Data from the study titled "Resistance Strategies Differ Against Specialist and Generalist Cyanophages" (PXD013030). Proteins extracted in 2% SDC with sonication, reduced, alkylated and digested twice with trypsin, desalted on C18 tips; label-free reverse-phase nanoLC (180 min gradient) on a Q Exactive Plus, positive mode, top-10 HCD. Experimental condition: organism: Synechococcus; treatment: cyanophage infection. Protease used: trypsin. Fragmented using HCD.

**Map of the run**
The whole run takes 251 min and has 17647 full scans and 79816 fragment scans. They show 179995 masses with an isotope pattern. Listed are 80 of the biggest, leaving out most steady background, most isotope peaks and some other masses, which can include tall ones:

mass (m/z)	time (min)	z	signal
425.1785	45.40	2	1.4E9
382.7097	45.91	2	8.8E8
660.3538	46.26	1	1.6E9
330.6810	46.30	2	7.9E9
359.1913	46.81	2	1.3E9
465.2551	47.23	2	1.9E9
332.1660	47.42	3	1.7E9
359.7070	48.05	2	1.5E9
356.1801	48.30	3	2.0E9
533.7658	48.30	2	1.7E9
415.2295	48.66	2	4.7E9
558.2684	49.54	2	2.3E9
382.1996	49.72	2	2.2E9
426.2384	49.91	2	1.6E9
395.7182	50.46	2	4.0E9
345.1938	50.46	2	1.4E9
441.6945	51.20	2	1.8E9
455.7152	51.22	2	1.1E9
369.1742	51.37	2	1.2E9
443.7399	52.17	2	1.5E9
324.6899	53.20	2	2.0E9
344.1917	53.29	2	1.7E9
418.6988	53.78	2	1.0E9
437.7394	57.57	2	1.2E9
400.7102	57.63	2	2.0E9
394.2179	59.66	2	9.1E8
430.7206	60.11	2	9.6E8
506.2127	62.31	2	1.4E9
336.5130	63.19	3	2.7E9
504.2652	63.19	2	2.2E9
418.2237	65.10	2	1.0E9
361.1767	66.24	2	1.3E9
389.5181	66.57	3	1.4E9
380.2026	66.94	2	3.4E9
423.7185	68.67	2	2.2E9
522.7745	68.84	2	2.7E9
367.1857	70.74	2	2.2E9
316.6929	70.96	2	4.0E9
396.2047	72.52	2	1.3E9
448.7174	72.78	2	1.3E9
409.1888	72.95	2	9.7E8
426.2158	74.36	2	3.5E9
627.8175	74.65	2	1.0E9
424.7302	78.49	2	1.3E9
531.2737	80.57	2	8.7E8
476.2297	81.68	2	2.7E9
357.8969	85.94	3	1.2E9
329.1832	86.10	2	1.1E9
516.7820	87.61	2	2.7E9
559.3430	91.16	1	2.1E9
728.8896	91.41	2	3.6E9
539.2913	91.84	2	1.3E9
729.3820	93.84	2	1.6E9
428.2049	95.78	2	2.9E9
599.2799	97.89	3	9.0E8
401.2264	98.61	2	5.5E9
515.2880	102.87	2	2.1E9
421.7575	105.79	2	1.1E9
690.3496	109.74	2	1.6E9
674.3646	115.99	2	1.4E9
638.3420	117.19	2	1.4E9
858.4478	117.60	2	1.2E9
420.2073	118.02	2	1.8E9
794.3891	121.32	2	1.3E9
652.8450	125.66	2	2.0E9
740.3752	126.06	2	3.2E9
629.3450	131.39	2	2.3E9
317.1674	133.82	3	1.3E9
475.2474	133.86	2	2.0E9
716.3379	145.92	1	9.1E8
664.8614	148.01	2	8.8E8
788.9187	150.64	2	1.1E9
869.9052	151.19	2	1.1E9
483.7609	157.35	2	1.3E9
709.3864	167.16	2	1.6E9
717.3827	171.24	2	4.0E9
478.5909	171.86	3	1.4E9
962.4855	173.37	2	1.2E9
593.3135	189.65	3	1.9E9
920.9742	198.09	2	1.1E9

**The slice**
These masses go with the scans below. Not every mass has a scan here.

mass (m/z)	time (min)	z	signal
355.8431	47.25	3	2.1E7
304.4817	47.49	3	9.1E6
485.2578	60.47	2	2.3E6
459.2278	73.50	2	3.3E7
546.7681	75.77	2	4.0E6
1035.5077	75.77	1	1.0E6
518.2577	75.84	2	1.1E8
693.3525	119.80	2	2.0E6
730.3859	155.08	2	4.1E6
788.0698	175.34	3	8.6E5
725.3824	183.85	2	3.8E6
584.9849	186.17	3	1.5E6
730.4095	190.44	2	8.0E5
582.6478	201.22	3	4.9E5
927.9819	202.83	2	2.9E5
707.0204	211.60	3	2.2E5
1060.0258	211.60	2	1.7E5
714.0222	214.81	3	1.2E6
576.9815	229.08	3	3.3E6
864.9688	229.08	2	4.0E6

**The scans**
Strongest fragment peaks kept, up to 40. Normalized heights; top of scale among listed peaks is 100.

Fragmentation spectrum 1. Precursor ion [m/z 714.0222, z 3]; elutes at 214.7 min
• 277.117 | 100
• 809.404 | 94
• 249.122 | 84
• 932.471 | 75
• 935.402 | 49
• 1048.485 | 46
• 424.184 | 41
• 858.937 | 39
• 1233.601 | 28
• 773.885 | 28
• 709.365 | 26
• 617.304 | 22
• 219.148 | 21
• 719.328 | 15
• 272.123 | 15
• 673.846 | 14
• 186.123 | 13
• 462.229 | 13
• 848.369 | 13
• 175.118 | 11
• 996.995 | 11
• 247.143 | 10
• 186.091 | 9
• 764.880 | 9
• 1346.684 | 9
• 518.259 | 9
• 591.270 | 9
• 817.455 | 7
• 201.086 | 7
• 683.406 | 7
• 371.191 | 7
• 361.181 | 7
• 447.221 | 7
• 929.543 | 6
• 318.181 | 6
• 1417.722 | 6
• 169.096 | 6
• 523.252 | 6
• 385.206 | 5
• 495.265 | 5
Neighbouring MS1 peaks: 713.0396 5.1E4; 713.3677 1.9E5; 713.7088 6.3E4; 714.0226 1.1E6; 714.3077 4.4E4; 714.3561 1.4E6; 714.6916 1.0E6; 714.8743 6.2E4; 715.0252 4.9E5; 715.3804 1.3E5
Sequence: FEFVAEAIK[Carbamidomethyl]LSEQETGER - fairly high
Fragment matches: 175.12: y1+ | 201.09: internal-AE | 219.15: internal-FV-CO | 247.14: internal-FV | 249.12: a2+ | 272.12: internal-AEA | 277.12: b2+ | 318.18: internal-FVA | 361.18: y3+ | 371.19: internal-VAEA | 385.21: internal-AEAI | 424.18: b3+ | 447.22: internal-EFVA | 462.23: y4+ | 523.25: b4+ | 591.27: y5+ | 617.30: y10++ | 673.85: y11++ | 709.37: y12++ | 719.33: y6+ | 764.88: y13-H2O++ | 773.89: y13++ | 809.40: y14++ | 848.37: y7+ | 858.94: y15++ | 932.47: y16++ | 935.40: y8+ | 997.00: y17++ | 1048.49: y9+ | 1233.60: y10+ | 1346.68: y11+ | 1417.72: y12+

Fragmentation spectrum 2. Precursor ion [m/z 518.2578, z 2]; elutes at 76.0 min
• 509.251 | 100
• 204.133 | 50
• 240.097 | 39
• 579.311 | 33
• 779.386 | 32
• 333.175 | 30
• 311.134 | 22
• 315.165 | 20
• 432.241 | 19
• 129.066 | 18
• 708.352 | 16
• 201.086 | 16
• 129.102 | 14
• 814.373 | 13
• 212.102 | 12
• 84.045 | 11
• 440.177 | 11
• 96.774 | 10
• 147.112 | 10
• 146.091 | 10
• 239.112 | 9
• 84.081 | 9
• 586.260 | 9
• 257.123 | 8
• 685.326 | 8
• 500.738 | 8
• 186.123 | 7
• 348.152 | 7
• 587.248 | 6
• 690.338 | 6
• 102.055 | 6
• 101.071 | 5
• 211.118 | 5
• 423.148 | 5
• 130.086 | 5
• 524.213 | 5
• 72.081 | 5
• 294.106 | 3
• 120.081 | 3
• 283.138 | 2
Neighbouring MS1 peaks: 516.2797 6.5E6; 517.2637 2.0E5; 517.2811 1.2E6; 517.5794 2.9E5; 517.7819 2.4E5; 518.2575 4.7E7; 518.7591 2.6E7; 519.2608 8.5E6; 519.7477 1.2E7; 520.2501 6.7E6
Sequence: QQAEFVEGK - high
Fragment matches: 72.08: imm V | 84.05: imm E-H2O | 84.08: imm K-NH3 | 101.07: a1+ | 102.06: imm E | 120.08: imm F | 129.10: y1-H2O+ | 130.09: y1-NH3+ | 147.11: y1+ | 186.12: y2-H2O+ | 201.09: internal-AE | 204.13: y2+ | 239.11: b2-H2O+ | 240.10: b2-NH3+ | 257.12: b2+ | 311.13: b3-NH3+ | 315.17: y3-H2O+ | 333.18: y3+ | 348.15: internal-AEF | 432.24: y4+ | 440.18: b4-NH3+ | 509.25: precursor-H2O++ | 579.31: y5+ | 586.26: b5-H2O+ | 587.25: b5-NH3+ | 685.33: b6-H2O+ | 690.34: y6-H2O+ | 708.35: y6+ | 779.39: y7+ | 814.37: b7-H2O+

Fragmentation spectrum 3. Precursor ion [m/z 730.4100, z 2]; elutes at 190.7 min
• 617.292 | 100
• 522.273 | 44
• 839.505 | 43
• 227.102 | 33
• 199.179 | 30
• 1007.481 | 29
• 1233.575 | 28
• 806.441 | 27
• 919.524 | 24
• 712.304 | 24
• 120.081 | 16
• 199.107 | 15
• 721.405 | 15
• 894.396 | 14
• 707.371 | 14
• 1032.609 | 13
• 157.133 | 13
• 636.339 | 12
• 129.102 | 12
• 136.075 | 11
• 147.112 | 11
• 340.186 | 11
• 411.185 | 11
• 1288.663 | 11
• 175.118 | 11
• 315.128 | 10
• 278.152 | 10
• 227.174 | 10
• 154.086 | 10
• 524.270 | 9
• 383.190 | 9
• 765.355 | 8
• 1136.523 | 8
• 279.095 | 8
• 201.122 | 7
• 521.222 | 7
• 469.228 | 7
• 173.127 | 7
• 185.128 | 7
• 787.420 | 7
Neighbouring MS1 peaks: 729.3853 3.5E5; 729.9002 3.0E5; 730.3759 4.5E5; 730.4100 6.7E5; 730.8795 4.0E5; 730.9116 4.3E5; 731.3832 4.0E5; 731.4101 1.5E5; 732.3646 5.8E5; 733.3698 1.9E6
Sequence: QADLLIVAGTVTMK - high
Fragment matches: 129.10: y1-H2O+ | 147.11: y1+ | 278.15: y2+ | 315.13: b3+ | 411.19: b4-NH3+ | 524.27: b5-NH3+ | 636.34: y6+ | 707.37: y7+ | 721.41: precursor-H2O++ | 806.44: y8+ | 919.52: y9+ | 1032.61: y10+

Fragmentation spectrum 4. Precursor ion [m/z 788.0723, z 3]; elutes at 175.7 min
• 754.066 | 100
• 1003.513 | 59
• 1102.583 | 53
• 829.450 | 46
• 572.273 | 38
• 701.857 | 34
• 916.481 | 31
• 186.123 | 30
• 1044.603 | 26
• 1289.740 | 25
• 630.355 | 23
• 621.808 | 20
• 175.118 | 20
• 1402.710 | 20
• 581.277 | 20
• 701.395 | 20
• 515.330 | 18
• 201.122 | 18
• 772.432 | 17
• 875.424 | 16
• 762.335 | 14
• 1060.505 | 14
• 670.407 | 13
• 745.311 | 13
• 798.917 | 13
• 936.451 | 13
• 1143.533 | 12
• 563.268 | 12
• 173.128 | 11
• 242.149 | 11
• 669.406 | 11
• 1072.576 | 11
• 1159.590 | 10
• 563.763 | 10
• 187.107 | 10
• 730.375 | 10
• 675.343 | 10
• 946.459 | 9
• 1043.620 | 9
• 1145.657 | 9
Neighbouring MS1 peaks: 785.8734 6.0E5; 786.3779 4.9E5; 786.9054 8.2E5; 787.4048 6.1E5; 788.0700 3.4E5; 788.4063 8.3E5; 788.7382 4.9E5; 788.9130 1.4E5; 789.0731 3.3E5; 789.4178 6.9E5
Sequence: QYDQQVLANTVVSSGAADAAVVR - high
Fragment matches: 173.13: internal-TV-CO | 175.12: y1+ | 187.11: internal-VS | 201.12: internal-TV | 242.15: internal-AAV | 515.33: y5+ | 630.36: y6+ | 701.40: y7+ | 745.31: b6-NH3+ | 762.34: b6+ | 772.43: y8+ | 829.45: y9+ | 875.42: b7+ | 916.48: y10+ | 946.46: b8+ | 1003.51: y11+ | 1060.51: b9+ | 1102.58: y12+ | 1143.53: b10-H2O+

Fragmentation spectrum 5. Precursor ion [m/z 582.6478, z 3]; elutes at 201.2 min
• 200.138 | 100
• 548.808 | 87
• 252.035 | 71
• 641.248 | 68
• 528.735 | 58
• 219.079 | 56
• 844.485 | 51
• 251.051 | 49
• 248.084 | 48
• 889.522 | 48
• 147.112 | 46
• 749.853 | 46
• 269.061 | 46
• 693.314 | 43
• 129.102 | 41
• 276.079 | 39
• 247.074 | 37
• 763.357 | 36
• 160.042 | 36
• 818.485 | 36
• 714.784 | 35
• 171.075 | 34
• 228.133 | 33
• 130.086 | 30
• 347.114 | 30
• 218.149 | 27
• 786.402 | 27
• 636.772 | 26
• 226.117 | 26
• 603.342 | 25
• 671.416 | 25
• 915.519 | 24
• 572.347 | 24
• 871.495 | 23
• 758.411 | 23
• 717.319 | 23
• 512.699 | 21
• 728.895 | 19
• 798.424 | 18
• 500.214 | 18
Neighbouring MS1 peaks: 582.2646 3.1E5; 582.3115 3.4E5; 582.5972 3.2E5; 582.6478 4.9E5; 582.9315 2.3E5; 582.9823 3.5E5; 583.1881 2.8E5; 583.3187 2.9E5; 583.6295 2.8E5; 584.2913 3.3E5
Sequence: EQLM[Oxidation]AQIAGAINAVATK as its M+1 isotope - fairly high
Fragment matches: 129.10: y1-H2O+ | 130.09: y1-NH3+ | 147.11: y1+ | 500.21: b4-H2O+ | 603.34: y6+ | 717.32: b6+ | 844.49: y9+ | 915.52: y10+

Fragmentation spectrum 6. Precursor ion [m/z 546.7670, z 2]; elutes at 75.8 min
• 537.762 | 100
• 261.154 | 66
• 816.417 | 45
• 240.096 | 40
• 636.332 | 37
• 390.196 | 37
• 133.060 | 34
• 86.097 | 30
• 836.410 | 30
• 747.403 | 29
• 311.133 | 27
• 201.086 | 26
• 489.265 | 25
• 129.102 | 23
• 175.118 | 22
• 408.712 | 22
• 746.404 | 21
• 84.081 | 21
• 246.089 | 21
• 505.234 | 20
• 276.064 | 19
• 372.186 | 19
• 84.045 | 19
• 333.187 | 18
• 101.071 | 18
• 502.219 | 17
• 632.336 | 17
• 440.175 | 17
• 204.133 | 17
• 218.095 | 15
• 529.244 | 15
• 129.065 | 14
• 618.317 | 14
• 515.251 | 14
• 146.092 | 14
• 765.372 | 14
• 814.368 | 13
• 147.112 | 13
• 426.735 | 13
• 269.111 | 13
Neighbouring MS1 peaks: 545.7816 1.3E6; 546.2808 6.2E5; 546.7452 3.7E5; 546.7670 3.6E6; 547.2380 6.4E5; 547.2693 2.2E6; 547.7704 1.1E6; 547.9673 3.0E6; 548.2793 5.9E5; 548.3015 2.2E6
Relative to scan 2, this peptide measures about 57.02 Da heavier. Recurring here: that scan's y1+ and y2+. Moved by the same mass: that scan's y3+ to 390.20, y4+ to 489.27, y5+ to 636.33, y6+ to 765.37, y7+ to 836.41.
Sequence: QQAEFVE[Carbamidomethyl]GK - low / QQAEFVEGK[Carbamidomethyl] - very low
Localization is not certain.
Fragment matches for the leading candidate: 84.05: imm E-H2O | 84.08: imm K-NH3 | 101.07: a1+ | 129.10: y1-H2O+ | 147.11: y1+ | 201.09: internal-AE | 204.13: y2+ | 240.10: b2-NH3+ | 311.13: b3-NH3+ | 372.19: y3-H2O+ | 390.20: y3+ | 440.18: b4-NH3+ | 489.27: y4+ | 537.76: precursor-H2O++ | 618.32: y5-H2O+ | 636.33: y5+ | 765.37: y6+ | 836.41: y7+

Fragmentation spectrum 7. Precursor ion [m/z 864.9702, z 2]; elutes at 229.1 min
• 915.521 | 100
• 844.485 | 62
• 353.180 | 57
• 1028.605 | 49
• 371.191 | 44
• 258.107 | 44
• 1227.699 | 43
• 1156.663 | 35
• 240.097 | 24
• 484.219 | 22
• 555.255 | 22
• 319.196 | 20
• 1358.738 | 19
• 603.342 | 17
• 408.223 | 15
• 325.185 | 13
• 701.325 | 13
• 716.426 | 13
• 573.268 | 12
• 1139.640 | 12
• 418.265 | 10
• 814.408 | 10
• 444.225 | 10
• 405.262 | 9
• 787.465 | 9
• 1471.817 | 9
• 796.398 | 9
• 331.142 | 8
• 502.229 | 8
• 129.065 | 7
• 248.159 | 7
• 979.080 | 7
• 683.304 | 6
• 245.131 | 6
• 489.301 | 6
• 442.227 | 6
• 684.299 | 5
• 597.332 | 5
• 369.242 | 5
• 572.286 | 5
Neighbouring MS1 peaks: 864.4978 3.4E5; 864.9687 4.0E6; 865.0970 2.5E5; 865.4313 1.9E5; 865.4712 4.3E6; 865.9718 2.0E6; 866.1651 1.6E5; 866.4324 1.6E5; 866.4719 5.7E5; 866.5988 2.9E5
Sequence: EQLMAQIAGAINAVATK - high
Fragment matches: 129.07: internal-AG | 240.10: b2-H2O+ | 245.13: internal-LM | 248.16: y2+ | 258.11: b2+ | 319.20: y3+ | 331.14: internal-MAQ | 353.18: b3-H2O+ | 371.19: b3+ | 418.27: y4+ | 444.23: internal-QLMA | 484.22: b4-H2O+ | 489.30: y5+ | 502.23: b4+ | 555.26: b5-H2O+ | 573.27: b5+ | 603.34: y6+ | 684.30: b6-NH3+ | 701.33: b6+ | 716.43: y7+ | 787.47: y8+ | 796.40: b7-H2O+ | 814.41: b7+ | 844.49: y9+ | 915.52: y10+ | 1028.61: y11+ | 1139.64: y12-NH3+ | 1156.66: y12+ | 1227.70: y13+ | 1358.74: y14+ | 1471.82: y15+

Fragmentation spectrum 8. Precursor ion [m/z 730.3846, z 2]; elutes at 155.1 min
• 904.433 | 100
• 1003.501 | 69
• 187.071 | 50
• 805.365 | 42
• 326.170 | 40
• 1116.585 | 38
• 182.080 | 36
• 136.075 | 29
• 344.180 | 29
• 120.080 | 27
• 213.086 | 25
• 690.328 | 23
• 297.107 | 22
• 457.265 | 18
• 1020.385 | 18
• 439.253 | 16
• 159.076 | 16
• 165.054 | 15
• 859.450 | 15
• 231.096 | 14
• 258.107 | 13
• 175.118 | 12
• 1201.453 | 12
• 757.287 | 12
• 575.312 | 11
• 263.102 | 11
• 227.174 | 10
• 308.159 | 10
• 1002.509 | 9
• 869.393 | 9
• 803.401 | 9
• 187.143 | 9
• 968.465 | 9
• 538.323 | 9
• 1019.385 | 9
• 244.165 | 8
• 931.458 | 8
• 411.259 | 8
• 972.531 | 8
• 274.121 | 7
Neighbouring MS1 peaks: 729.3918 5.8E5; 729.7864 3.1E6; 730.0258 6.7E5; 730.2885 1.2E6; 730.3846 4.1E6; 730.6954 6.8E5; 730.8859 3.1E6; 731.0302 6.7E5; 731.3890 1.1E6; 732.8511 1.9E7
Sequence: ETILVVDDEASIR - high
Fragment matches: 159.08: internal-AS | 175.12: y1+ | 213.09: b2-H2O+ | 227.17: internal-IL | 231.10: b2+ | 326.17: b3-H2O+ | 344.18: b3+ | 439.25: b4-H2O+ | 457.27: b4+ | 538.32: b5-H2O+ | 575.31: y5+ | 805.37: y7+ | 904.43: y8+ | 1003.50: y9+ | 1116.59: y10+

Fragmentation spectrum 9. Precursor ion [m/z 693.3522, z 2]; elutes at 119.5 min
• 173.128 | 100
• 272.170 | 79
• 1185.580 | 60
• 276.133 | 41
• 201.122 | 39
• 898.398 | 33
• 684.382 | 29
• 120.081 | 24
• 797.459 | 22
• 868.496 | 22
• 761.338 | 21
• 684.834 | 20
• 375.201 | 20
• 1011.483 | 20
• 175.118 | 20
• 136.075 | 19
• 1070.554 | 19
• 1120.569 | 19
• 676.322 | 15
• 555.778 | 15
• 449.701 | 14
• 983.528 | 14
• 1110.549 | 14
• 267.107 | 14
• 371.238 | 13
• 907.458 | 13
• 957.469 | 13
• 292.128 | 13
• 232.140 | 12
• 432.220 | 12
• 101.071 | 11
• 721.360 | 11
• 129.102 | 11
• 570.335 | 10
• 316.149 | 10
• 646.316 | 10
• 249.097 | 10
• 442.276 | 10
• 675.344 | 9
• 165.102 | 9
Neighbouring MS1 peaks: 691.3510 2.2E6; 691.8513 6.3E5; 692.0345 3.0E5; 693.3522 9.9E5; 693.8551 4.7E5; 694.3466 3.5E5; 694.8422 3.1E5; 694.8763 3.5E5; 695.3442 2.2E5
Sequence: TVDSDALNQAVPR - high
Fragment matches: 101.07: imm Q | 173.13: a2+ | 175.12: y1+ | 201.12: b2+ | 272.17: y2+ | 316.15: b3+ | 371.24: y3+ | 442.28: y4+ | 570.34: y5+ | 684.38: y6+ | 684.83: precursor-NH3++ | 797.46: y7+ | 868.50: y8+ | 983.53: y9+ | 1070.55: y10+ | 1185.58: y11+

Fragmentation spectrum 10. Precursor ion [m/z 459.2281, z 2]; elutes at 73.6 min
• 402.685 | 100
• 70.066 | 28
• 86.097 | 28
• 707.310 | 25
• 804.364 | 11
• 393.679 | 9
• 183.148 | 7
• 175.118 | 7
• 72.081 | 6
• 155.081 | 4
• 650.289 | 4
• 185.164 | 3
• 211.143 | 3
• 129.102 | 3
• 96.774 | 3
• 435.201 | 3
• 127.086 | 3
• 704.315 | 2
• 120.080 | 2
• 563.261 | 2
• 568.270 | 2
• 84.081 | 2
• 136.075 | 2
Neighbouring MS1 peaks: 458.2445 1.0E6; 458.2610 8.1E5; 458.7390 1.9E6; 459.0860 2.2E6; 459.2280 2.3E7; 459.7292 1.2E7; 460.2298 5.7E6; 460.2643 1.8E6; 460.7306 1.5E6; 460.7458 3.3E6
Sequence: LPGSQMER - high
Fragment matches: 70.07: imm P | 86.10: imm L/I | 127.09: internal-PG-CO | 155.08: internal-PG | 175.12: y1+ | 183.15: a2+ | 211.14: b2+ | 393.68: y7-H2O++ | 402.69: y7++ | 435.20: y3+ | 563.26: y4+ | 650.29: y5+ | 707.31: y6+ | 804.36: y7+

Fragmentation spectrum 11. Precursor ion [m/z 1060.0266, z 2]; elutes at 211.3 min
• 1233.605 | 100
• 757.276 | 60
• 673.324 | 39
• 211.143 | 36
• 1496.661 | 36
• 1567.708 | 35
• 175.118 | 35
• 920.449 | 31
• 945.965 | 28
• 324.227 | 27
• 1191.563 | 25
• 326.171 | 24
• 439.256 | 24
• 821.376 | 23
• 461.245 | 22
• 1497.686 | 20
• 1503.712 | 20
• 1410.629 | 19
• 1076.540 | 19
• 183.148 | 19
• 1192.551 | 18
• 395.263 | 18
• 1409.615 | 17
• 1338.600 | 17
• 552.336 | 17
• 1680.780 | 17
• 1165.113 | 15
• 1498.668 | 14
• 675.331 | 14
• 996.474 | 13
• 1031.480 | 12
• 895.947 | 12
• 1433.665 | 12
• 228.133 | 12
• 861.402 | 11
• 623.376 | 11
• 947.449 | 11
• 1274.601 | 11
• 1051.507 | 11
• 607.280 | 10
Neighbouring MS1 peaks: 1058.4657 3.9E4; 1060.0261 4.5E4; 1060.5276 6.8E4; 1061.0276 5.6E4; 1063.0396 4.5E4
Sequence: DIPIIASAM[Oxidation]DGVVDVDM[Oxidation]AVR - high
Fragment matches: 175.12: y1+ | 183.15: internal-IP-CO | 211.14: internal-IP | 324.23: internal-IPI | 326.17: b3+ | 395.26: internal-PIIA | 439.26: b4+ | 552.34: b5+ | 607.28: y5+ | 623.38: b6+ | 821.38: y7+ | 920.45: y8+ | 945.97: y18++ | 1051.51: precursor-NH3++ | 1076.54: y10+ | 1191.56: y11+ | 1274.60: y12-CH4SO+ | 1338.60: y12+ | 1409.62: y13+ | 1410.63: y13+ isotope | 1496.66: y14+ | 1503.71: y15-CH4SO+ | 1567.71: y15+ | 1680.78: y16+

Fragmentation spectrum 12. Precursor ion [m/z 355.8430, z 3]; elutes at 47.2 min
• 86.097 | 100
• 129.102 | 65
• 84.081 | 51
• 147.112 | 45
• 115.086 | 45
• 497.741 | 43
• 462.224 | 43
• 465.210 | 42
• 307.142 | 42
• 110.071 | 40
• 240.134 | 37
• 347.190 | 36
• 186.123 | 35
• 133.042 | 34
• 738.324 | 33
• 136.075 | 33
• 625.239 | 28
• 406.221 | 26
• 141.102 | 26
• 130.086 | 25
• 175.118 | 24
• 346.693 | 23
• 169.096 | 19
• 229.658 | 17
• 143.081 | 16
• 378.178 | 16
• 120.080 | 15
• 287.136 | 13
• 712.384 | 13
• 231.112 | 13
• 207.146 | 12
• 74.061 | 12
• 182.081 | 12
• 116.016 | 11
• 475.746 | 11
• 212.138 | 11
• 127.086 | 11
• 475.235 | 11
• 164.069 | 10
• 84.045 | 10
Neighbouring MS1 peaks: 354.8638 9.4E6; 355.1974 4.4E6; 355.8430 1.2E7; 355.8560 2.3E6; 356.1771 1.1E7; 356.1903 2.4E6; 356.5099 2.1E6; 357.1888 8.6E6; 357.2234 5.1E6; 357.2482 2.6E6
Sequence: AAK[Carbamidomethyl]LC[Carbamidomethyl]SAC[Carbamidomethyl]K - fairly high
Fragment matches: 74.06: y1++ | 84.08: imm K-NH3 | 86.10: imm L/I | 115.09: a2+ | 129.10: y1-H2O+ | 130.09: y1-NH3+ | 133.04: imm C(cam) | 143.08: b2+ | 147.11: y1+ | 212.14: b4-H2O++ | 307.14: y2+ | 378.18: y3+ | 462.22: y7++ | 465.21: y4+ | 497.74: y8++ | 625.24: y5+ | 738.32: y6+

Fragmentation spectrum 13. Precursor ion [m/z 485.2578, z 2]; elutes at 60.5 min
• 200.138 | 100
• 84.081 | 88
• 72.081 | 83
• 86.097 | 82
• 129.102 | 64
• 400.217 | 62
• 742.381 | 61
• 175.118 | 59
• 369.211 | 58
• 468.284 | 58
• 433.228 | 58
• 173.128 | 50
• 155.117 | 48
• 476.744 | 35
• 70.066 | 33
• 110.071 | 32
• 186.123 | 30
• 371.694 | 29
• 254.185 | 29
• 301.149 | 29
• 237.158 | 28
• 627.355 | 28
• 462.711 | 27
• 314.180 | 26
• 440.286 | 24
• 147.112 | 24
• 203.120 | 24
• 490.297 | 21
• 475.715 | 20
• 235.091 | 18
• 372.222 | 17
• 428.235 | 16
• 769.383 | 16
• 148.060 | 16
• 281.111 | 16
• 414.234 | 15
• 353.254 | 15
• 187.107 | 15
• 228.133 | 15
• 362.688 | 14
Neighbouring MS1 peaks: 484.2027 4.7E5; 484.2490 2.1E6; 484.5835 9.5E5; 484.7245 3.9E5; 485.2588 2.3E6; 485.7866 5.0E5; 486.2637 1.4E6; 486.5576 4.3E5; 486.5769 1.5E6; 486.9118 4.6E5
Sequence: NIDHTTLR - high
Fragment matches: 86.10: imm L/I | 110.07: imm H | 175.12: y1+ | 200.14: a2+ | 228.13: b2+ | 314.18: y5++ | 362.69: y6-H2O++ | 371.69: y6++ | 372.22: y3-NH3+ | 428.24: y7++ | 476.74: precursor-NH3++ | 490.30: y4+ | 627.36: y5+ | 742.38: y6+

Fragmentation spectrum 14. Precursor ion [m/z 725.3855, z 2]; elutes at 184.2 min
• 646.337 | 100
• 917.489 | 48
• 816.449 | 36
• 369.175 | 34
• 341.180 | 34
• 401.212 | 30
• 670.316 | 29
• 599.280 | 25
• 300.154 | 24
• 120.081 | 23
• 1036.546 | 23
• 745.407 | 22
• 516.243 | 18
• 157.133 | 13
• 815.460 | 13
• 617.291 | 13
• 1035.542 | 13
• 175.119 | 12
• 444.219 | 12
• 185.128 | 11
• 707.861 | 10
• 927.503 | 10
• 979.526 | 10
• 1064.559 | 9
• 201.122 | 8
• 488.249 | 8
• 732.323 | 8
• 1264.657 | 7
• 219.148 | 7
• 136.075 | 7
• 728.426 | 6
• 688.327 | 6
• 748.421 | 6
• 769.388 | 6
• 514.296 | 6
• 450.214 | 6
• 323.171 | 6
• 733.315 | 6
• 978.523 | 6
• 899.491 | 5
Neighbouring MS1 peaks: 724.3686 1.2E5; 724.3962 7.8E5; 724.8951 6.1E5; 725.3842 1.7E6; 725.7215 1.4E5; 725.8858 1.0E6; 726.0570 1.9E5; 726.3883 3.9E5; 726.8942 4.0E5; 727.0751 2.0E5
Sequence: QGSLFTAVPVDTSK - high
Fragment matches: 120.08: imm F | 201.12: internal-SL | 369.18: b4-NH3+ | 450.21: y4+ | 516.24: b5-NH3+ | 617.29: b6-NH3+ | 646.34: y6+ | 688.33: b7-NH3+ | 745.41: y7+ | 816.45: y8+ | 899.49: y9-H2O+ | 917.49: y9+ | 1064.56: y10+ | 1264.66: y12+

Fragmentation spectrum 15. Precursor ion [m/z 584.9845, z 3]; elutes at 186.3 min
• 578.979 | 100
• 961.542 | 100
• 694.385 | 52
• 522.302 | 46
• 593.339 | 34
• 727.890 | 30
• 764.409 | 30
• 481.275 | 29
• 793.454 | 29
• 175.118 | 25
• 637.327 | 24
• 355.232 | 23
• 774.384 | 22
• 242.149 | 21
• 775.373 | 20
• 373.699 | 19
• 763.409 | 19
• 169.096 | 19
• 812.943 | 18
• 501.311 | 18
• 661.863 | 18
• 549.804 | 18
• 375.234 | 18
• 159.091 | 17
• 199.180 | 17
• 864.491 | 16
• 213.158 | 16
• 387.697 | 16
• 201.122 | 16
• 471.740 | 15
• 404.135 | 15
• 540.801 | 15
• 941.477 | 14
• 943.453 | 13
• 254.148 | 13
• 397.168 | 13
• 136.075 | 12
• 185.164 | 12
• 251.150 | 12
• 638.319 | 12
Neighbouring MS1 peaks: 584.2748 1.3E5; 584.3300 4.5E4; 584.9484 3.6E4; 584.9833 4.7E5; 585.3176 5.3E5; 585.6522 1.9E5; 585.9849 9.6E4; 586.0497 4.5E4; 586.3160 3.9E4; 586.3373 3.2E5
Sequence: QGLDQLHPAVTAFLSR - high
Fragment matches: 169.10: internal-PA | 175.12: y1+ | 201.12: internal-VT | 242.15: internal-QL | 251.15: internal-LH | 375.23: y3+ | 387.70: b7-H2O++ | 397.17: b4-NH3+ | 471.74: b9-H2O++ | 481.28: y9++ | 522.30: y4+ | 540.80: y10-H2O++ | 549.80: y10++ | 578.98: precursor-H2O+++ | 593.34: y5+ | 637.33: b6-H2O+ | 638.32: b6-NH3+ | 661.86: y12-NH3++ | 694.39: y6+ | 727.89: y13++ | 774.38: b7-H2O+ | 775.37: b7-NH3+ | 793.45: y7+ | 812.94: y15++ | 864.49: y8+ | 943.45: b9-NH3+ | 961.54: y9+

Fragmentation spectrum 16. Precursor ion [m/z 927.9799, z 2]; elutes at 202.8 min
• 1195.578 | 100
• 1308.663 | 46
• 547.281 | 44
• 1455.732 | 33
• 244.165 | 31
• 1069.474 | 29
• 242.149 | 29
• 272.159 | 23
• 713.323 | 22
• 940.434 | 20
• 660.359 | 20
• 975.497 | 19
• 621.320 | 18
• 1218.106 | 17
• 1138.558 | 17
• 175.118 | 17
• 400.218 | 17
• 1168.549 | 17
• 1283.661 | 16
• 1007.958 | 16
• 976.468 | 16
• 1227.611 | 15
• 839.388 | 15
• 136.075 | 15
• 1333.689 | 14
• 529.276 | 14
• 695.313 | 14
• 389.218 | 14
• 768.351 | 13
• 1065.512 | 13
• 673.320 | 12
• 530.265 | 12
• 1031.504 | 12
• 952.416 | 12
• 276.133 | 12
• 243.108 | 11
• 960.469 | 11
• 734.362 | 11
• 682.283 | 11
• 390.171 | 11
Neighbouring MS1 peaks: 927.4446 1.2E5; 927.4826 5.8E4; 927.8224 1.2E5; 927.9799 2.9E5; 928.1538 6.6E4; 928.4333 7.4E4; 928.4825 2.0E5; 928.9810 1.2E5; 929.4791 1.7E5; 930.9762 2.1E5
Sequence: SAIQFIGYDSILTSDPK - high
Fragment matches: 136.08: imm Y | 242.15: internal-IQ | 244.17: y2+ | 272.16: b3+ | 276.13: internal-QF | 389.22: internal-IQF | 400.22: b4+ | 529.28: b5-H2O+ | 530.27: b5-NH3+ | 547.28: b5+ | 660.36: b6+ | 975.50: y9+ | 1138.56: y10+ | 1195.58: b11+ | 1308.66: b12+ | 1455.73: y13+

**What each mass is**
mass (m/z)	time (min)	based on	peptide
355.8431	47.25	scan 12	AAK[Carbamidomethyl]LC[Carbamidomethyl]SAC[Carbamidomethyl]K
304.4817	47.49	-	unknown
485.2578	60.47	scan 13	NIDHTTLR
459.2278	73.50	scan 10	LPGSQMER
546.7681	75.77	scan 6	QQAEFVE[Carbamidomethyl]GK (uncertain)
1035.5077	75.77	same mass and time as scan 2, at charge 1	QQAEFVEGK
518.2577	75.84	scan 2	QQAEFVEGK
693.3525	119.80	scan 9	TVDSDALNQAVPR
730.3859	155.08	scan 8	ETILVVDDEASIR
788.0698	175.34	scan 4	QYDQQVLANTVVSSGAADAAVVR
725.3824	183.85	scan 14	QGSLFTAVPVDTSK
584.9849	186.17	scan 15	QGLDQLHPAVTAFLSR
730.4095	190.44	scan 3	QADLLIVAGTVTMK
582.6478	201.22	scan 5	EQLM[Oxidation]AQIAGAINAVATK as its M+1 isotope
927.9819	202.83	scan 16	SAIQFIGYDSILTSDPK
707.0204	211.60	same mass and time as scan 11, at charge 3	DIPIIASAM[Oxidation]DGVVDVDM[Oxidation]AVR
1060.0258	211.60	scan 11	DIPIIASAM[Oxidation]DGVVDVDM[Oxidation]AVR
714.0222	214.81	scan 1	FEFVAEAIK[Carbamidomethyl]LSEQETGER
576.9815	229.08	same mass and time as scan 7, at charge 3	EQLMAQIAGAINAVATK
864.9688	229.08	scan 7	EQLMAQIAGAINAVATK